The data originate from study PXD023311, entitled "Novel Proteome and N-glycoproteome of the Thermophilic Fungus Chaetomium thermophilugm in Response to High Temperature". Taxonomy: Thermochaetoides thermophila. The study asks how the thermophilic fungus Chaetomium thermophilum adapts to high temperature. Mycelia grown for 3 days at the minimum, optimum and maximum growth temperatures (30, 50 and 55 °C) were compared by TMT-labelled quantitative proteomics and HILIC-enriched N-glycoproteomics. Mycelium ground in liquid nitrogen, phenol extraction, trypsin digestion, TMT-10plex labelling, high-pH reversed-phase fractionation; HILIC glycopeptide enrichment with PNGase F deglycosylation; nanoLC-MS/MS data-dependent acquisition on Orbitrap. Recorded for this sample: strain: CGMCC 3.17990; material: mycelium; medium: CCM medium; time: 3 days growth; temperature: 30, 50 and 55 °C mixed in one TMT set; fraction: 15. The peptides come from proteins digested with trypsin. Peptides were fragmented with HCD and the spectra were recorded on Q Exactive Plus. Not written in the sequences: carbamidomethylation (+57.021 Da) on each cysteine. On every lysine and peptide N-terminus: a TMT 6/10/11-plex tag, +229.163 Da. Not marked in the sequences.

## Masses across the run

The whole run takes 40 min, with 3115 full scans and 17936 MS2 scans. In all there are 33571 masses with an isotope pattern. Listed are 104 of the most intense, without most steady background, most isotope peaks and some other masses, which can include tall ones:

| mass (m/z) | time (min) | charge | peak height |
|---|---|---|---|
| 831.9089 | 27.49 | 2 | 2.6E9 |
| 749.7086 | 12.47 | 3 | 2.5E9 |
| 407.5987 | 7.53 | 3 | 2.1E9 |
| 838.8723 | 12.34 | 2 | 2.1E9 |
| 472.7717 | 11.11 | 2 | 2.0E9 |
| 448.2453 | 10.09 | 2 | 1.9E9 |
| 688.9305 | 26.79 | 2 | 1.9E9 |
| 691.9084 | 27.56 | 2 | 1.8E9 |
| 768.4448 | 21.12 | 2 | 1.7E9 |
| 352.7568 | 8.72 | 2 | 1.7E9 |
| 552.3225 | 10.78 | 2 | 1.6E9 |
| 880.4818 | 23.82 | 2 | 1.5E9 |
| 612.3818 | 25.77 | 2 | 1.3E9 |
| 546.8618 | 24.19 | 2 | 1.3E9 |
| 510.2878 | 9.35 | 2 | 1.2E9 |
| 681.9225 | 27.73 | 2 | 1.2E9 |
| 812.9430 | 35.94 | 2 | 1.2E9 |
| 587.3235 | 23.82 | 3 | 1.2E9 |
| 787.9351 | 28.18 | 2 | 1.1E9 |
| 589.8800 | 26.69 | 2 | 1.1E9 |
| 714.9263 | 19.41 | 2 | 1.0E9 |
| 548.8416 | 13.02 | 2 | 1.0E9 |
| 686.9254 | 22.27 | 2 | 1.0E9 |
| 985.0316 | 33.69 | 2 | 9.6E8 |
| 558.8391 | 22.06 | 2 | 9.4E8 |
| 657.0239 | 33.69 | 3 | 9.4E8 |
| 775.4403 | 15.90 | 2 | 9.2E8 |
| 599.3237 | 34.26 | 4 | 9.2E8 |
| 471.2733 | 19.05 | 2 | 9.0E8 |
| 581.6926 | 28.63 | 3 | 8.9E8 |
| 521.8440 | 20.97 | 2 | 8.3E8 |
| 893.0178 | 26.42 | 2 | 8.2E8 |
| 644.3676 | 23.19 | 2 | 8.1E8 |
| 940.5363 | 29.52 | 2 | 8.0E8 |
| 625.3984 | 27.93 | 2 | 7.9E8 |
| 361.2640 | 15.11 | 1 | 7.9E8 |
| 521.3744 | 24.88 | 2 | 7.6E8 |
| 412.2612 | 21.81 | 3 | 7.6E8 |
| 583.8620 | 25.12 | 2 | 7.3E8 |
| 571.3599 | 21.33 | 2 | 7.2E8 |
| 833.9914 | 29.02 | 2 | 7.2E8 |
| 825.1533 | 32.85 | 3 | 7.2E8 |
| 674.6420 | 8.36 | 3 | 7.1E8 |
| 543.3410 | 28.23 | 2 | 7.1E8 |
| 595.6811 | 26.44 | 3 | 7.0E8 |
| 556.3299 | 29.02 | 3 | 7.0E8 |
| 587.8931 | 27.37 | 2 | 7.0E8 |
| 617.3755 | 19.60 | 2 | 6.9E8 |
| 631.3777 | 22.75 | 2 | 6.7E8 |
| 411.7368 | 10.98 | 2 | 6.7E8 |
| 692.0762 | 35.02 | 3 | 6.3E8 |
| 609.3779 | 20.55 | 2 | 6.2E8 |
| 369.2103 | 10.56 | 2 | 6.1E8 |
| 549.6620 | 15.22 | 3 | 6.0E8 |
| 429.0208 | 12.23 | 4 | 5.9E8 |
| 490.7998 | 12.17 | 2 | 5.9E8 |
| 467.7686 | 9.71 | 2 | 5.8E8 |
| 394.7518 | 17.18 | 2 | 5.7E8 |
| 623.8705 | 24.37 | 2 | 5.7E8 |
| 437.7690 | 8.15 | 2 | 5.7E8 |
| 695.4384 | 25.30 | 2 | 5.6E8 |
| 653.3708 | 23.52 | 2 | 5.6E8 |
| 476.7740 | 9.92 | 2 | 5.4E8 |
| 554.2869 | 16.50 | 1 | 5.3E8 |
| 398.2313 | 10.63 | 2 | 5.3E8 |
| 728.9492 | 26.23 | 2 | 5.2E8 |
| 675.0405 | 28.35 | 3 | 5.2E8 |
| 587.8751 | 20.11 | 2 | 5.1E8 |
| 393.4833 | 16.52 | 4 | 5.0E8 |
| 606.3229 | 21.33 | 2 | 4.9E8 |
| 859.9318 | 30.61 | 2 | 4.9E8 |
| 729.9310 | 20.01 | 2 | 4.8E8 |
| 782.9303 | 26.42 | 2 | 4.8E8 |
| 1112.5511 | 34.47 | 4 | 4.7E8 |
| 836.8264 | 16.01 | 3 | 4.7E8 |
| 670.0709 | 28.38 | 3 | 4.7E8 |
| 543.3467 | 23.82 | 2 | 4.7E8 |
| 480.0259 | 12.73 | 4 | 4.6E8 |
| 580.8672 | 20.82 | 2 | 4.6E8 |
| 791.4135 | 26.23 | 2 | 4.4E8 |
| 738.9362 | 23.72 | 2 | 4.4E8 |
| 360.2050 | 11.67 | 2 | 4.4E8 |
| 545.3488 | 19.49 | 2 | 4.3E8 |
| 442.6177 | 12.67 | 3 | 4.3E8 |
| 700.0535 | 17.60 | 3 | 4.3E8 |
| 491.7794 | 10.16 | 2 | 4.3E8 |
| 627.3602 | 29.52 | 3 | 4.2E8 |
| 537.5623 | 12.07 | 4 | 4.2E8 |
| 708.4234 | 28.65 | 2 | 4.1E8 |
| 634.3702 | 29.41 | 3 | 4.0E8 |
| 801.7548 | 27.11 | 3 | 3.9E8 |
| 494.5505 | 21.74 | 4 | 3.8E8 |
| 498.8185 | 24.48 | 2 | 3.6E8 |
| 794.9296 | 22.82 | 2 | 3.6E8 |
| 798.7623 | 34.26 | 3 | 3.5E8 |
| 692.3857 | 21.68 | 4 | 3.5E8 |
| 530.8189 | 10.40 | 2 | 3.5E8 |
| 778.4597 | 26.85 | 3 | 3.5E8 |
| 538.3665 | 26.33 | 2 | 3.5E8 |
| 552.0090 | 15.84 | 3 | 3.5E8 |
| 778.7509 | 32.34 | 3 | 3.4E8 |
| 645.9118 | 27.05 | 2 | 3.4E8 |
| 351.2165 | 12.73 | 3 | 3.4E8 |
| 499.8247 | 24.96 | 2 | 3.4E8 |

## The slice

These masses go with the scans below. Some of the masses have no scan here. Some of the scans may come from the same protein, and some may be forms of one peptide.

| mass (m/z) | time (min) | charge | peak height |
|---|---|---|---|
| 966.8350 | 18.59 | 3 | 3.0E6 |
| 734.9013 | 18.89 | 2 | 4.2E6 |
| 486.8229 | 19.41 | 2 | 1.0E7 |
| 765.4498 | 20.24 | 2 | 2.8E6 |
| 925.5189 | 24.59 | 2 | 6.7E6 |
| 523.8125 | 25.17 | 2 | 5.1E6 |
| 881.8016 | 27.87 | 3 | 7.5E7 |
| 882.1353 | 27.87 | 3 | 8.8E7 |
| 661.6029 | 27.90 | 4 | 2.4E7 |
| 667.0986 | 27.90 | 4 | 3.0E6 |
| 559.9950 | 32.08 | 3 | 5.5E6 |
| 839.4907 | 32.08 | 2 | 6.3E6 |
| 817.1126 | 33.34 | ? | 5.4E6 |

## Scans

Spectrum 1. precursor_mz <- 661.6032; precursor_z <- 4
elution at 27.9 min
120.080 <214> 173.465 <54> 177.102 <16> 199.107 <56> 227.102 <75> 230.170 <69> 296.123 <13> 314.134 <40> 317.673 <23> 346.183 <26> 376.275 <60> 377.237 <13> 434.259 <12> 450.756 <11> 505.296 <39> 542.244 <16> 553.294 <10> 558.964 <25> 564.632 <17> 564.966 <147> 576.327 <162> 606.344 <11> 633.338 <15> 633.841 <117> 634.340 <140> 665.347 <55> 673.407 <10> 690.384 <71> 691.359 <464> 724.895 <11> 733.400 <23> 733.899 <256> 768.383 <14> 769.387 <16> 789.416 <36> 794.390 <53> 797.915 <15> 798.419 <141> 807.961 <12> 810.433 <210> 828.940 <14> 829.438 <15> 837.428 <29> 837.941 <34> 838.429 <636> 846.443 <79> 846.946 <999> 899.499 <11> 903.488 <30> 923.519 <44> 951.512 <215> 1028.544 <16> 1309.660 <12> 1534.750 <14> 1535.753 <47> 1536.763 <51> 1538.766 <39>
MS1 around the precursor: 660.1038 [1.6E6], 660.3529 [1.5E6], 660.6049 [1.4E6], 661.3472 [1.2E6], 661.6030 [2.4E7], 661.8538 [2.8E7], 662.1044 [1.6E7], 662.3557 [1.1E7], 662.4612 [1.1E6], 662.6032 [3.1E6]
Peptide call: FGAEGFLPESLDKECEK (99%)
What each peak is:
ion	m/z
F immonium	120.08
int. PE-CO	199.11
int. PE	227.10
tag ion	230.17
int. PES-H2O	296.12
int. PES	314.13
y1	376.28
b1	377.24
b2	434.26
b3	505.30
int. PESLD	542.24
y15⁴⁺	553.29
y10³⁺	564.97
y5²⁺	576.33
a4	606.34
y6²⁺	633.84
b4	634.34
y3	665.35
int. SLDK	673.41
y7²⁺	690.38
b5	691.36
y8-H2O²⁺	724.90
y8²⁺	733.90
y9-H2O²⁺	789.42
y4	794.39
y9²⁺	798.42
a6	810.43
y10-H2O²⁺	837.94
b6	838.43
y10²⁺	846.95
int. PESLDK	899.50
y11²⁺	903.49
a7	923.52
b7	951.51

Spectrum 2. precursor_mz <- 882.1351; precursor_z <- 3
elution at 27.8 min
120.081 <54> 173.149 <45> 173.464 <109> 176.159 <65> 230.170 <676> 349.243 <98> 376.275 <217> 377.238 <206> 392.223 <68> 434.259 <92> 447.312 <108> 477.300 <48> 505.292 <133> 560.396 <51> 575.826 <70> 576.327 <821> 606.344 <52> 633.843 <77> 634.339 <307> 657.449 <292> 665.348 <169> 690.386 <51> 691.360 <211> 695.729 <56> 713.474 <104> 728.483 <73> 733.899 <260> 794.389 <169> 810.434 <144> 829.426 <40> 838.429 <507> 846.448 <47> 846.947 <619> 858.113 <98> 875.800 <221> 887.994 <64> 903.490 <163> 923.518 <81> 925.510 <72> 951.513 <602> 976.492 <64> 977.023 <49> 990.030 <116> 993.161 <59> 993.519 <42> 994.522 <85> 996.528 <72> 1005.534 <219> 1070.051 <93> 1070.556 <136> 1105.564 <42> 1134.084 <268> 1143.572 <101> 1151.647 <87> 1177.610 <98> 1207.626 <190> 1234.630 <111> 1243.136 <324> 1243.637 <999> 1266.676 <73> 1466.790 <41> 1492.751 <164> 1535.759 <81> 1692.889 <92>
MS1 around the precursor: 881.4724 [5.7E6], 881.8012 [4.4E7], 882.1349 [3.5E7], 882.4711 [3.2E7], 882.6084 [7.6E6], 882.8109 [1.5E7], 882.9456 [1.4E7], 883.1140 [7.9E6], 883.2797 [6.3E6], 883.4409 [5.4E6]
Peptide call: FGAEGFLPESLDKECEK with an M+1 precursor (99%)
What each peak is:
ion	m/z
F immonium	120.08
tag ion	230.17
a1	349.24
y1	376.28
b1	377.24
b2	434.26
a3	477.30
b3	505.29
y5²⁺	576.33
a4	606.34
y6²⁺	633.84
b4	634.34
y3	665.35
y7²⁺	690.39
b5	691.36
y8²⁺	733.90
y4	794.39
a6	810.43
b6	838.43
y10²⁺	846.95
p-H2O³⁺	875.80
y11²⁺	903.49
a7	923.52
b13²⁺	925.51
b7	951.51
y12²⁺	977.02
b14²⁺	990.03
y13-H2O²⁺	996.53
y13²⁺	1005.53
b15²⁺	1070.05
b15²⁺ M+1	1070.56
y15²⁺	1105.56
y16²⁺	1134.08
y5	1151.65
b9	1177.61
y6	1266.68
y8	1466.79
b12	1492.75
y10	1692.89

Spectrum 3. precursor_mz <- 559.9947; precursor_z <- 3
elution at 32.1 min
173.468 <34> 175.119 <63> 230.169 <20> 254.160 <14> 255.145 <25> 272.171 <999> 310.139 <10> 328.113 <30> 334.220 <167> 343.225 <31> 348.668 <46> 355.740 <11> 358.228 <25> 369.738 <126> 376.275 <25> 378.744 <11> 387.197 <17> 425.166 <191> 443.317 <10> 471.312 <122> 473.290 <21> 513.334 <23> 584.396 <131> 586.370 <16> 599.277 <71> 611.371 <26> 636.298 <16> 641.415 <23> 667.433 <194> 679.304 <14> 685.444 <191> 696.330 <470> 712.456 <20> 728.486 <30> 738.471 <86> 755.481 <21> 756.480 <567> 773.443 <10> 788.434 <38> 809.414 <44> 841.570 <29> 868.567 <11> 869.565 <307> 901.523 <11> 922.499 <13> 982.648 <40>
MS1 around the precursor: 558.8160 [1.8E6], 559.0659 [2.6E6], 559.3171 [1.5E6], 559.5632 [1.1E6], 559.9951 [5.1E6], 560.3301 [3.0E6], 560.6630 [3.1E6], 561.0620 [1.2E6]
Peptide call: GALLTALLPPDDPR (99%)
What each peak is:
ion	m/z
y1	175.12
tag ion	230.17
y2-H2O	254.16
y2-NH3	255.15
y2	272.17
int. PPD	310.14
int. PDD	328.11
y6²⁺	348.67
b2	358.23
y3	387.20
int. PPDD	425.17
a3	443.32
b3	471.31
b4	584.40
y5	599.28
b5-H2O	667.43
y6-NH3	679.30
b5	685.44
y6	696.33
a6	728.49
b6-H2O	738.47
b6	756.48
y7	809.41
a7	841.57
b7	869.57
y8	922.50
b8	982.65

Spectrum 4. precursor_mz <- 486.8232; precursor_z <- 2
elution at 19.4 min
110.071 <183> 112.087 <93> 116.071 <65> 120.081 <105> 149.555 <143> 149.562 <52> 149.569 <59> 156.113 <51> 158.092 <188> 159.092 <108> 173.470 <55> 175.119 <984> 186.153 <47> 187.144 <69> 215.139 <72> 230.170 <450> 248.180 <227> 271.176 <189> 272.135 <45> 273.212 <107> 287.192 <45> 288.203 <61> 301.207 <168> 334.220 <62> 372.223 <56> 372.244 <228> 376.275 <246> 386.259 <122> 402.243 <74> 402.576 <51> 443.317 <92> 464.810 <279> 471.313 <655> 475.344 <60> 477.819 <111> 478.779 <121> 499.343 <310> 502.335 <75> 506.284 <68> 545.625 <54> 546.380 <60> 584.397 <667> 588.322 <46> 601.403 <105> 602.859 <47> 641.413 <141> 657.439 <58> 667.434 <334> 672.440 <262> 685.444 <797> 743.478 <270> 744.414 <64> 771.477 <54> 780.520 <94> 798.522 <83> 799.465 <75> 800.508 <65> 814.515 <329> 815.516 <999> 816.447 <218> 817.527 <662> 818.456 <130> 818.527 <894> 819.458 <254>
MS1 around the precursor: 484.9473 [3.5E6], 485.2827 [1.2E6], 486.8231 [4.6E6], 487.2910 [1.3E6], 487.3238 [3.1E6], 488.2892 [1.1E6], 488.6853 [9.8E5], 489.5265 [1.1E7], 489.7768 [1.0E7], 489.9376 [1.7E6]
Peptide call: AAVLTLR (99%)
What each peak is:
ion	m/z
R-NH3 immonium	112.09
y1-NH3	158.09
y1	175.12
int. LT-CO	187.14
int. LT	215.14
tag ion	230.17
y2-NH3	271.18
a1	273.21
y2	288.20
b1	301.21
y3-NH3	372.22
b2	372.24
a3	443.32
b3	471.31
p-H2O²⁺	477.82
y4	502.34
b4	584.40
y5	601.40
b5-H2O	667.43
y6	672.44
b5	685.44
b6-H2O	780.52
b6	798.52

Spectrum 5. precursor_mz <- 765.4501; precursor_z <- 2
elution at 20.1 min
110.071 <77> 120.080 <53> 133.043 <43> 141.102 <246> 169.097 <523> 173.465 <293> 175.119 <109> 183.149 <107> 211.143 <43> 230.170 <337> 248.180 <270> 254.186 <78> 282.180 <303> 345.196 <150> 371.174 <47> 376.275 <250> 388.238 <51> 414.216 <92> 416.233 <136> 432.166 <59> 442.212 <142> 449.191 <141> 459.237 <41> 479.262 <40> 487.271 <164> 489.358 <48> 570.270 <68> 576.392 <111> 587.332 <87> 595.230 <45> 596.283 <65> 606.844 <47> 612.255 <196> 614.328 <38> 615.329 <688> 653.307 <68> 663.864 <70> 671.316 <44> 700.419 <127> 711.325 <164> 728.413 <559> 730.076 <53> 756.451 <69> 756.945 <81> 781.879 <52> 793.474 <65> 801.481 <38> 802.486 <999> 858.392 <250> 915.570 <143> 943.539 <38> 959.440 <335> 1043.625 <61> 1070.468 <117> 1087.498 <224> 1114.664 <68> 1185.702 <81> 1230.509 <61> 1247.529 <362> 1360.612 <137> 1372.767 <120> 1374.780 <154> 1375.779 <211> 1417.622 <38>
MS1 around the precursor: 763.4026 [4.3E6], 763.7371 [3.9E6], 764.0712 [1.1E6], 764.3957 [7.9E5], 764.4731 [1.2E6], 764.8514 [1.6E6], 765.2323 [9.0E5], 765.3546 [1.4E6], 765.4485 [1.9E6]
Peptide call: DAAQIPESLK (99%)
What each peak is:
ion	m/z
tag ion	230.17
b1	345.20
y1	376.28
a2	388.24
b2	416.23
b3	487.27
y2	489.36
y3	576.39
a4	587.33
b4	615.33
a5	700.42
b5	728.41
p-H2O²⁺	756.45
y5	802.49
y6	915.57
y7	1043.63
y8	1114.66
y9	1185.70

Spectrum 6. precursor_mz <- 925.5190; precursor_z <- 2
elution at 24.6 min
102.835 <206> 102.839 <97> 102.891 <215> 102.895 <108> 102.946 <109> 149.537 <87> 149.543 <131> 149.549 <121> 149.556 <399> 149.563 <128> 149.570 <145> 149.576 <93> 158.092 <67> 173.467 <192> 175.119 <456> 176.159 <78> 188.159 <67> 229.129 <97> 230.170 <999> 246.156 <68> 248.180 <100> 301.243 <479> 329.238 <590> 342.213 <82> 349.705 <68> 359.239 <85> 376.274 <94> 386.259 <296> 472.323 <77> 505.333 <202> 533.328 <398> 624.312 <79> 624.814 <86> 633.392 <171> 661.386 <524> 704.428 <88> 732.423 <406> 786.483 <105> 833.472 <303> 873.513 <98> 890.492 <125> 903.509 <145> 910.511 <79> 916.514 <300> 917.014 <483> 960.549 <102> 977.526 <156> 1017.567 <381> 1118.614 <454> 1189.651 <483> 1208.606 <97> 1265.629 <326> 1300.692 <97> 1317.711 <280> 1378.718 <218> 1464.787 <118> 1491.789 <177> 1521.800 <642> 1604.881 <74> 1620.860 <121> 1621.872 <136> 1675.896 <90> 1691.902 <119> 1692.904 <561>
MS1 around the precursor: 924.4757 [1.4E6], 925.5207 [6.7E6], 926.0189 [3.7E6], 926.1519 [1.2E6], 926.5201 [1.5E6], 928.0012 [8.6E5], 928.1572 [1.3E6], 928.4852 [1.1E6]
Peptide call: VGFQATGSSGSGILLAR (99%)
What each peak is:
ion	m/z
y1-NH3	158.09
y1	175.12
y2-NH3	229.13
tag ion	230.17
y2	246.16
a1	301.24
b1	329.24
y3-NH3	342.21
y3	359.24
b2	386.26
y4	472.32
a3	505.33
b3	533.33
a4	633.39
b4	661.39
a5	704.43
b5	732.42
y8	786.48
b6	833.47
y9	873.51
b7	890.49
p-H2O²⁺	916.51
p-NH3²⁺	917.01
y10	960.55
b8	977.53
y11	1017.57
y12	1118.61
y13	1189.65
b11	1208.61
b12	1265.63
y14-NH3	1300.69
y14	1317.71
b13	1378.72
y15	1464.79
b14	1491.79
y16	1521.80
b15	1604.88

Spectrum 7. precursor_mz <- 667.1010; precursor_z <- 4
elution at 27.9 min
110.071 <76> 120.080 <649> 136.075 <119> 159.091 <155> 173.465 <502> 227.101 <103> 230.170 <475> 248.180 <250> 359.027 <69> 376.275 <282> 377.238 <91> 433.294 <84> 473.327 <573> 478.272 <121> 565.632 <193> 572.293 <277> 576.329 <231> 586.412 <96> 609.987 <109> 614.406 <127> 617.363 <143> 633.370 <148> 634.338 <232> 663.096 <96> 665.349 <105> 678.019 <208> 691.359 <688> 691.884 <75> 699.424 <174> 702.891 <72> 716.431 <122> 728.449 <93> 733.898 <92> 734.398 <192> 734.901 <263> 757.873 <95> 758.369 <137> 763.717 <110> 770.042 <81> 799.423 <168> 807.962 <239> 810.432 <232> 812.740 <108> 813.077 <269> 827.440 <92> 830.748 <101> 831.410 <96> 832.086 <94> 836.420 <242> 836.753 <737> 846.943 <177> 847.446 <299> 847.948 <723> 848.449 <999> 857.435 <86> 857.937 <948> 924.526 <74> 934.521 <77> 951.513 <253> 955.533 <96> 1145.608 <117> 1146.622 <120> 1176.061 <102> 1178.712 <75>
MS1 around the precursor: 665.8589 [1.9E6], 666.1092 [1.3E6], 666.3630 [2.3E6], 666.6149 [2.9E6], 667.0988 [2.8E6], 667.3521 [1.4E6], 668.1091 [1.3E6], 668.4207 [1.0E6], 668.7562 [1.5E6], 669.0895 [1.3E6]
Relative to scan 1, the neutral mass is about 21.99 Da heavier. Shared peaks include scan 1's b1, b4, b5, b7, y1, y3, y5²⁺ and y8²⁺. Moved by the same mass, divided by the ion's charge: scan 1's y10²⁺ to 857.94, y10³⁺ to 572.29.
Peptide call: FGAEGFLPESLDKECEK plus a sodium ion in place of a proton (+21.982 Da), site not determined (90%)
What each peak is:
ion	m/z
F immonium	120.08
tag ion	230.17
y1	376.28
b1	377.24
y10³⁺	572.29
y5²⁺	576.33
y11³⁺	609.99
b4	634.34
y3	665.35
y13³⁺	678.02
b5	691.36
y8²⁺	733.90
y16³⁺	763.72
y10²⁺	857.94
b7	951.51

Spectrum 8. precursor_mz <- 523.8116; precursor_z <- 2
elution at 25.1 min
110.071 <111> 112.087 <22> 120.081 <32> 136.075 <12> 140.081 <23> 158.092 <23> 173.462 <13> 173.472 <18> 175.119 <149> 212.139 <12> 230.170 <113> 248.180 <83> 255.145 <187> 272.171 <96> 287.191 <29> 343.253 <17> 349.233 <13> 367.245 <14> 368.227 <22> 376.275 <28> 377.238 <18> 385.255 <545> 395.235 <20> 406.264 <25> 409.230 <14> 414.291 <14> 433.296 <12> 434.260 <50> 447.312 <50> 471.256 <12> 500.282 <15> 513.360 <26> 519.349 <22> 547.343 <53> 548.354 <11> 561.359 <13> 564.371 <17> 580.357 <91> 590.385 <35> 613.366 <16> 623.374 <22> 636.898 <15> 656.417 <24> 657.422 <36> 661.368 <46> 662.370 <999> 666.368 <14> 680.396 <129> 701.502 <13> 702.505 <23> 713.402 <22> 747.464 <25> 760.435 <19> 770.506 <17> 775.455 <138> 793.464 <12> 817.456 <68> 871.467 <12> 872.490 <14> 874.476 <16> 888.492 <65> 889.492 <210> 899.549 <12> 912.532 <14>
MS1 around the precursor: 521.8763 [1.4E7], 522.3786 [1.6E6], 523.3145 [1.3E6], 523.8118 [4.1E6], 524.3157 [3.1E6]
Peptide call: GFLDIPR (99%)
What each peak is:
ion	m/z
R-NH3 immonium	112.09
F immonium	120.08
y1-NH3	158.09
y1	175.12
tag ion	230.17
y2-NH3	255.15
y2	272.17
b1	287.19
y3-H2O	367.25
y3-NH3	368.23
y3	385.26
a2	406.26
b2	434.26
y4	500.28
a3	519.35
b3	547.34
y5	613.37
b4	662.37
a5	747.46
y6	760.44
b5	775.46

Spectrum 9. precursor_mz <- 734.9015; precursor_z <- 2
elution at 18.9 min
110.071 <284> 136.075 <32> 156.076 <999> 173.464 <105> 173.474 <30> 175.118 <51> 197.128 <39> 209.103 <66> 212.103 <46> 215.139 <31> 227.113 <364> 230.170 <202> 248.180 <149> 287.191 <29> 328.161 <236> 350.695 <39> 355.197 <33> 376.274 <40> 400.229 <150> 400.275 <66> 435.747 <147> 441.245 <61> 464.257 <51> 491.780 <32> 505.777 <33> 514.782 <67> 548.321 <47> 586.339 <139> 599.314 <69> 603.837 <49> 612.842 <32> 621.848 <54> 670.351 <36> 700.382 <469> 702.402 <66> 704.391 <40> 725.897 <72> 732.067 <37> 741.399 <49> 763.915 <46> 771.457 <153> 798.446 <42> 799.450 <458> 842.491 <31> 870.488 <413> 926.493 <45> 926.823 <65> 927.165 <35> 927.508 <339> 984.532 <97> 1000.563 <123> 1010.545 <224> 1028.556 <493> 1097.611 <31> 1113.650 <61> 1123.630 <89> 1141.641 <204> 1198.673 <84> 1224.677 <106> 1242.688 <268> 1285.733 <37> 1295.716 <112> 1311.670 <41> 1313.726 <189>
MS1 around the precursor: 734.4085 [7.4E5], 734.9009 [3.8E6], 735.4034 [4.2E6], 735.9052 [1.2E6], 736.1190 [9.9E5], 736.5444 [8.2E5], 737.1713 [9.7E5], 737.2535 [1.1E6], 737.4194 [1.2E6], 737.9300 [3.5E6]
Peptide call: GLGENVAGTITAH (99%)
What each peak is:
ion	m/z
H immonium	110.07
y1	156.08
int. TI-H2O	197.13
y2-H2O	209.10
int. TI	215.14
y2	227.11
tag ion	230.17
b1	287.19
y3	328.16
b2	400.28
y4	441.25
b4	586.34
y6	599.31
y7	670.35
b5	700.38
p-H2O²⁺	725.90
a6	771.46
b6	799.45
a7	842.49
b7	870.49
b8	927.51
a9	1000.56
b9-H2O	1010.55
b9	1028.56
a10	1113.65
b10-H2O	1123.63
b10	1141.64
b11-H2O	1224.68
b11	1242.69
a12	1285.73
b12-H2O	1295.72
b12	1313.73

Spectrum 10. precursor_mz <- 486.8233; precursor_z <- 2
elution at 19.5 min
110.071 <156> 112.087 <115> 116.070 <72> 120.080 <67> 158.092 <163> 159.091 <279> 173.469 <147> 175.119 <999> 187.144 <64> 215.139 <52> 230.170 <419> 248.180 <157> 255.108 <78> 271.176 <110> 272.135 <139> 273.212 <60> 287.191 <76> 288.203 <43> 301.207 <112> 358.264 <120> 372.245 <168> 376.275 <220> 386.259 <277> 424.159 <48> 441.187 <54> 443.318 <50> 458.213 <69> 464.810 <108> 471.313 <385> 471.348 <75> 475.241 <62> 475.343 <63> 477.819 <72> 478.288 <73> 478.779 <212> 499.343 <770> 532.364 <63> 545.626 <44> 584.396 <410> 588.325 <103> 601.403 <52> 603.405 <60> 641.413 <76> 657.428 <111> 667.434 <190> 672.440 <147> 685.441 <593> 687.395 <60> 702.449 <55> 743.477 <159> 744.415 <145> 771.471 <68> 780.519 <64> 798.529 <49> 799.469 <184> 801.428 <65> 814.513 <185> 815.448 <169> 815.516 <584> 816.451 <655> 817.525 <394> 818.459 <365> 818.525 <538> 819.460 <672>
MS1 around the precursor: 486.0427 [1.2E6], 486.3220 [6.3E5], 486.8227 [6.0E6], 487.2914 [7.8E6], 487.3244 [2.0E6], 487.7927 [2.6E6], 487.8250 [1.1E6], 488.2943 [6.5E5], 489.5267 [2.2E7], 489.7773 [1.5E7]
Same precursor as scan 4 and at about the same time. Shared peaks include scan 4's b3, b4, b5, b6, y1, y2, y5 and y6.
Peptide call: AAVLTLR (99%)
What each peak is:
ion	m/z
R-NH3 immonium	112.09
y1-NH3	158.09
y1	175.12
tag ion	230.17
y2-NH3	271.18
a1	273.21
y2	288.20
b1	301.21
b2	372.25
a3	443.32
b3	471.31
p-H2O²⁺	477.82
b4	584.40
y5	601.40
b5-H2O	667.43
y6	672.44
b5	685.44
b6-H2O	780.52
b6	798.53

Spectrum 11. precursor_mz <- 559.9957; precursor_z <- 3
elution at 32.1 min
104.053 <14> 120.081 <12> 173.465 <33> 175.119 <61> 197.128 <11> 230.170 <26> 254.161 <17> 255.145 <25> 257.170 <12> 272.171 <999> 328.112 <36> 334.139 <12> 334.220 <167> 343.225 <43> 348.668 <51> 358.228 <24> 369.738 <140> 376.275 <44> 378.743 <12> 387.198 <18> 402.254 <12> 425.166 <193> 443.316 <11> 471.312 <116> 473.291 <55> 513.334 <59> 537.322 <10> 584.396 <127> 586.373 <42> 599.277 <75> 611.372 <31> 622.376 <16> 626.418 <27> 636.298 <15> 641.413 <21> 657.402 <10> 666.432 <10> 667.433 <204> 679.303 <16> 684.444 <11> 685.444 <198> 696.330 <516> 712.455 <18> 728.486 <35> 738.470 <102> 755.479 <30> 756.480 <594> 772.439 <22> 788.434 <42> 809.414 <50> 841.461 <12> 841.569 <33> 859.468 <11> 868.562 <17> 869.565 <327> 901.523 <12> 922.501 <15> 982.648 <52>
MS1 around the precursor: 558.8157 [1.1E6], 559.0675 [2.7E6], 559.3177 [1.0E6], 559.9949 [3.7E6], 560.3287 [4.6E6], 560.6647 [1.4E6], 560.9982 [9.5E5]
Same precursor as scan 3 and at about the same time. Recurring here: scan 3's y1, y2, y3, y5, y6, y6²⁺, y7 and y8.
Peptide call: GALLTALLPPDDPR (99%)
What each peak is:
ion	m/z
y1	175.12
tag ion	230.17
y2-H2O	254.16
y2-NH3	255.15
y2	272.17
int. PDD	328.11
y6²⁺	348.67
b2	358.23
y3	387.20
int. PPDD	425.17
a3	443.32
b3	471.31
b4	584.40
y5	599.28
b5-H2O	667.43
y6-NH3	679.30
b5	685.44
y6	696.33
a6	728.49
b6-H2O	738.47
b6	756.48
y7	809.41
a7	841.57
b7	869.57
y8	922.50
b8	982.65
Probable co-eluting peptide: ATAIADSMGIDFALIHK (4+), giving y1 376.28, b2 402.25, b3 473.29, y2 513.33, b4 586.37, y3 626.42, b6 772.44, b7 859.47

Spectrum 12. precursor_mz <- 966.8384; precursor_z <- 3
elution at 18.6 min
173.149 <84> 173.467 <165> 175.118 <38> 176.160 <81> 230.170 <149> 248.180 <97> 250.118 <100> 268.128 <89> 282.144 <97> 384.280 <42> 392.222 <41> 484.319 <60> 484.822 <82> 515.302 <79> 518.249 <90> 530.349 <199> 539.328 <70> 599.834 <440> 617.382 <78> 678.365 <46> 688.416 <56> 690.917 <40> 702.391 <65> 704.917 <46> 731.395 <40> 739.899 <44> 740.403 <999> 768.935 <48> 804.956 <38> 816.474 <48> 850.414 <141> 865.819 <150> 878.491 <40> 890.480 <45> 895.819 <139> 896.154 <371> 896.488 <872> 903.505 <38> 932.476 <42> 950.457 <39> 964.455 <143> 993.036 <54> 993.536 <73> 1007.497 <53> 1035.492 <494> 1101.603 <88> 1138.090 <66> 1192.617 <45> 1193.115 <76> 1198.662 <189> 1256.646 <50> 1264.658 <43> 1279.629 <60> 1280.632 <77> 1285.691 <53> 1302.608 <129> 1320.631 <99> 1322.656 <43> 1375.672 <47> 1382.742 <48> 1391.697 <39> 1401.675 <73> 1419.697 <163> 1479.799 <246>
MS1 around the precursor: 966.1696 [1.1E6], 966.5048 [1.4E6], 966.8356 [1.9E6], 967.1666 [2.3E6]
Peptide call: DGIYGDNAPSTVPPSPPTSGAASPGK (90%)
What each peak is:
ion	m/z
tag ion	230.17
int. PPS	282.14
b3	515.30
y3	530.35
y11²⁺	599.83
y4	617.38
b4	678.37
y5	688.42
y14-H2O²⁺	731.40
y14²⁺	740.40
y7	816.47
b6	850.41
y8	903.51
b7	964.46
a8	1007.50
b8	1035.49
y10	1101.60
y11	1198.66
y12	1285.69
b11-H2O	1302.61
b11	1320.63
y13	1382.74
a12	1391.70
b12-H2O	1401.68
b12	1419.70
y14	1479.80

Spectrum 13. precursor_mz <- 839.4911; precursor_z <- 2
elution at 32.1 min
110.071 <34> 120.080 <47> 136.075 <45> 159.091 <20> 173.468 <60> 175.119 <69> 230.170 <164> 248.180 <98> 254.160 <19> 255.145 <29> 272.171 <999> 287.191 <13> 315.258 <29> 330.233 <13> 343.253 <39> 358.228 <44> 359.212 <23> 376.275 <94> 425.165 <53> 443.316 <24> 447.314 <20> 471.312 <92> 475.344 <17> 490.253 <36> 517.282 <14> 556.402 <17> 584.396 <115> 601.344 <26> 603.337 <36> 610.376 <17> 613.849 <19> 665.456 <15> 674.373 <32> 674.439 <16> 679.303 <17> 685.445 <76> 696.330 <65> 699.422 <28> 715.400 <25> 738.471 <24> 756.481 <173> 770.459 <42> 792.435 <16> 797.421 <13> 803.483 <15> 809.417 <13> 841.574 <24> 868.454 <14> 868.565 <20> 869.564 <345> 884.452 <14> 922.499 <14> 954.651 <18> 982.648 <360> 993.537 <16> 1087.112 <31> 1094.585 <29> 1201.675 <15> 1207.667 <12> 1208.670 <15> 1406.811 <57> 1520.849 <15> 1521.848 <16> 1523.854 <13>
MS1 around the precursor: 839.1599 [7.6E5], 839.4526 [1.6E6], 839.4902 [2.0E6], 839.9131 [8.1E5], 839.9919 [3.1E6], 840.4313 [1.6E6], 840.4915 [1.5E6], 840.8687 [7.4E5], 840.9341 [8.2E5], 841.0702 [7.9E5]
Same neutral mass as scan 11, at another charge and at about the same time. The peaks in common include that scan's b6, b7, b8, y1, y2, y6, y7 and y8.
Peptide call: GALLTALLPPDDPR (99%)
What each peak is:
ion	m/z
y1	175.12
tag ion	230.17
y2-H2O	254.16
y2-NH3	255.15
y2	272.17
b1	287.19
a2	330.23
b2	358.23
int. PPDD	425.17
a3	443.32
b3	471.31
a4	556.40
b4	584.40
y6-NH3	679.30
b5	685.45
y6	696.33
b6-H2O	738.47
b6	756.48
y7	809.42
a7	841.57
b7	869.56
y8	922.50
a8	954.65
b8	982.65
y9	993.54
y10	1094.59
y11	1207.67
y11 M+1	1208.67
b12	1406.81

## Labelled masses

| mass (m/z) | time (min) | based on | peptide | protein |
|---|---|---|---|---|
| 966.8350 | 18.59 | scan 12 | DGIYGDNAPSTVPPSPPTSGAASPGK | Ysc84 actin-binding domain-containing protein (G0S3A4) |
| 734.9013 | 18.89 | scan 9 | GLGENVAGTITAH | dihydroorotase (G0SED9) |
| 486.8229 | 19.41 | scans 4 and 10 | AAVLTLR | Carbohydrate kinase PfkB domain-containing protein (G0SBN7) |
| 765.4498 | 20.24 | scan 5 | DAAQIPESLK | dihydroorotase (G0SED9) |
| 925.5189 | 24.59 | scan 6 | VGFQATGSSGSGILLAR | Ysc84 actin-binding domain-containing protein (G0S3A4) |
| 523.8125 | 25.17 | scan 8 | GFLDIPR | Carbohydrate kinase PfkB domain-containing protein (G0SBN7) |
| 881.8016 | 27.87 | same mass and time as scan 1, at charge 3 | FGAEGFLPESLDKECEK | Ysc84 actin-binding domain-containing protein (G0S3A4) |
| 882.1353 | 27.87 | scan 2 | FGAEGFLPESLDKECEK with an M+1 precursor | Ysc84 actin-binding domain-containing protein (G0S3A4) |
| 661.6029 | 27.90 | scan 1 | FGAEGFLPESLDKECEK | Ysc84 actin-binding domain-containing protein (G0S3A4) |
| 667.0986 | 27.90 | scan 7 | FGAEGFLPESLDKECEK with a sodium ion in place of a proton (+21.982 Da) (unlocalised) | Ysc84 actin-binding domain-containing protein (G0S3A4) |
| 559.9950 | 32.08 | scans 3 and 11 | GALLTALLPPDDPR | Carbohydrate kinase PfkB domain-containing protein (G0SBN7) |
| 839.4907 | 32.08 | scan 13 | GALLTALLPPDDPR | Carbohydrate kinase PfkB domain-containing protein (G0SBN7) |
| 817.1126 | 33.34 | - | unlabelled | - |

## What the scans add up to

- Scans 1, 2, 6, 7 and 12: 3 peptides of Ysc84 actin-binding domain-containing protein (CTHT_0020290, G0S3A4, Chaetomium thermophilum). These scans cover residues 129-145, 156-181 and 210-226 of its 540 residues.
- Scans 3, 4, 8, 10, 11 and 13: 3 peptides of Carbohydrate kinase PfkB domain-containing protein (CTHT_0054230, G0SBN7, Chaetomium thermophilum). These scans cover residues 189-195, 702-715 and 790-796 of its 818 residues.
- Scans 5 and 9: 2 peptides of dihydroorotase (CTHT_0063400, G0SED9, Chaetomium thermophilum). These scans cover residues 191-203 and 327-336 of its 358 residues.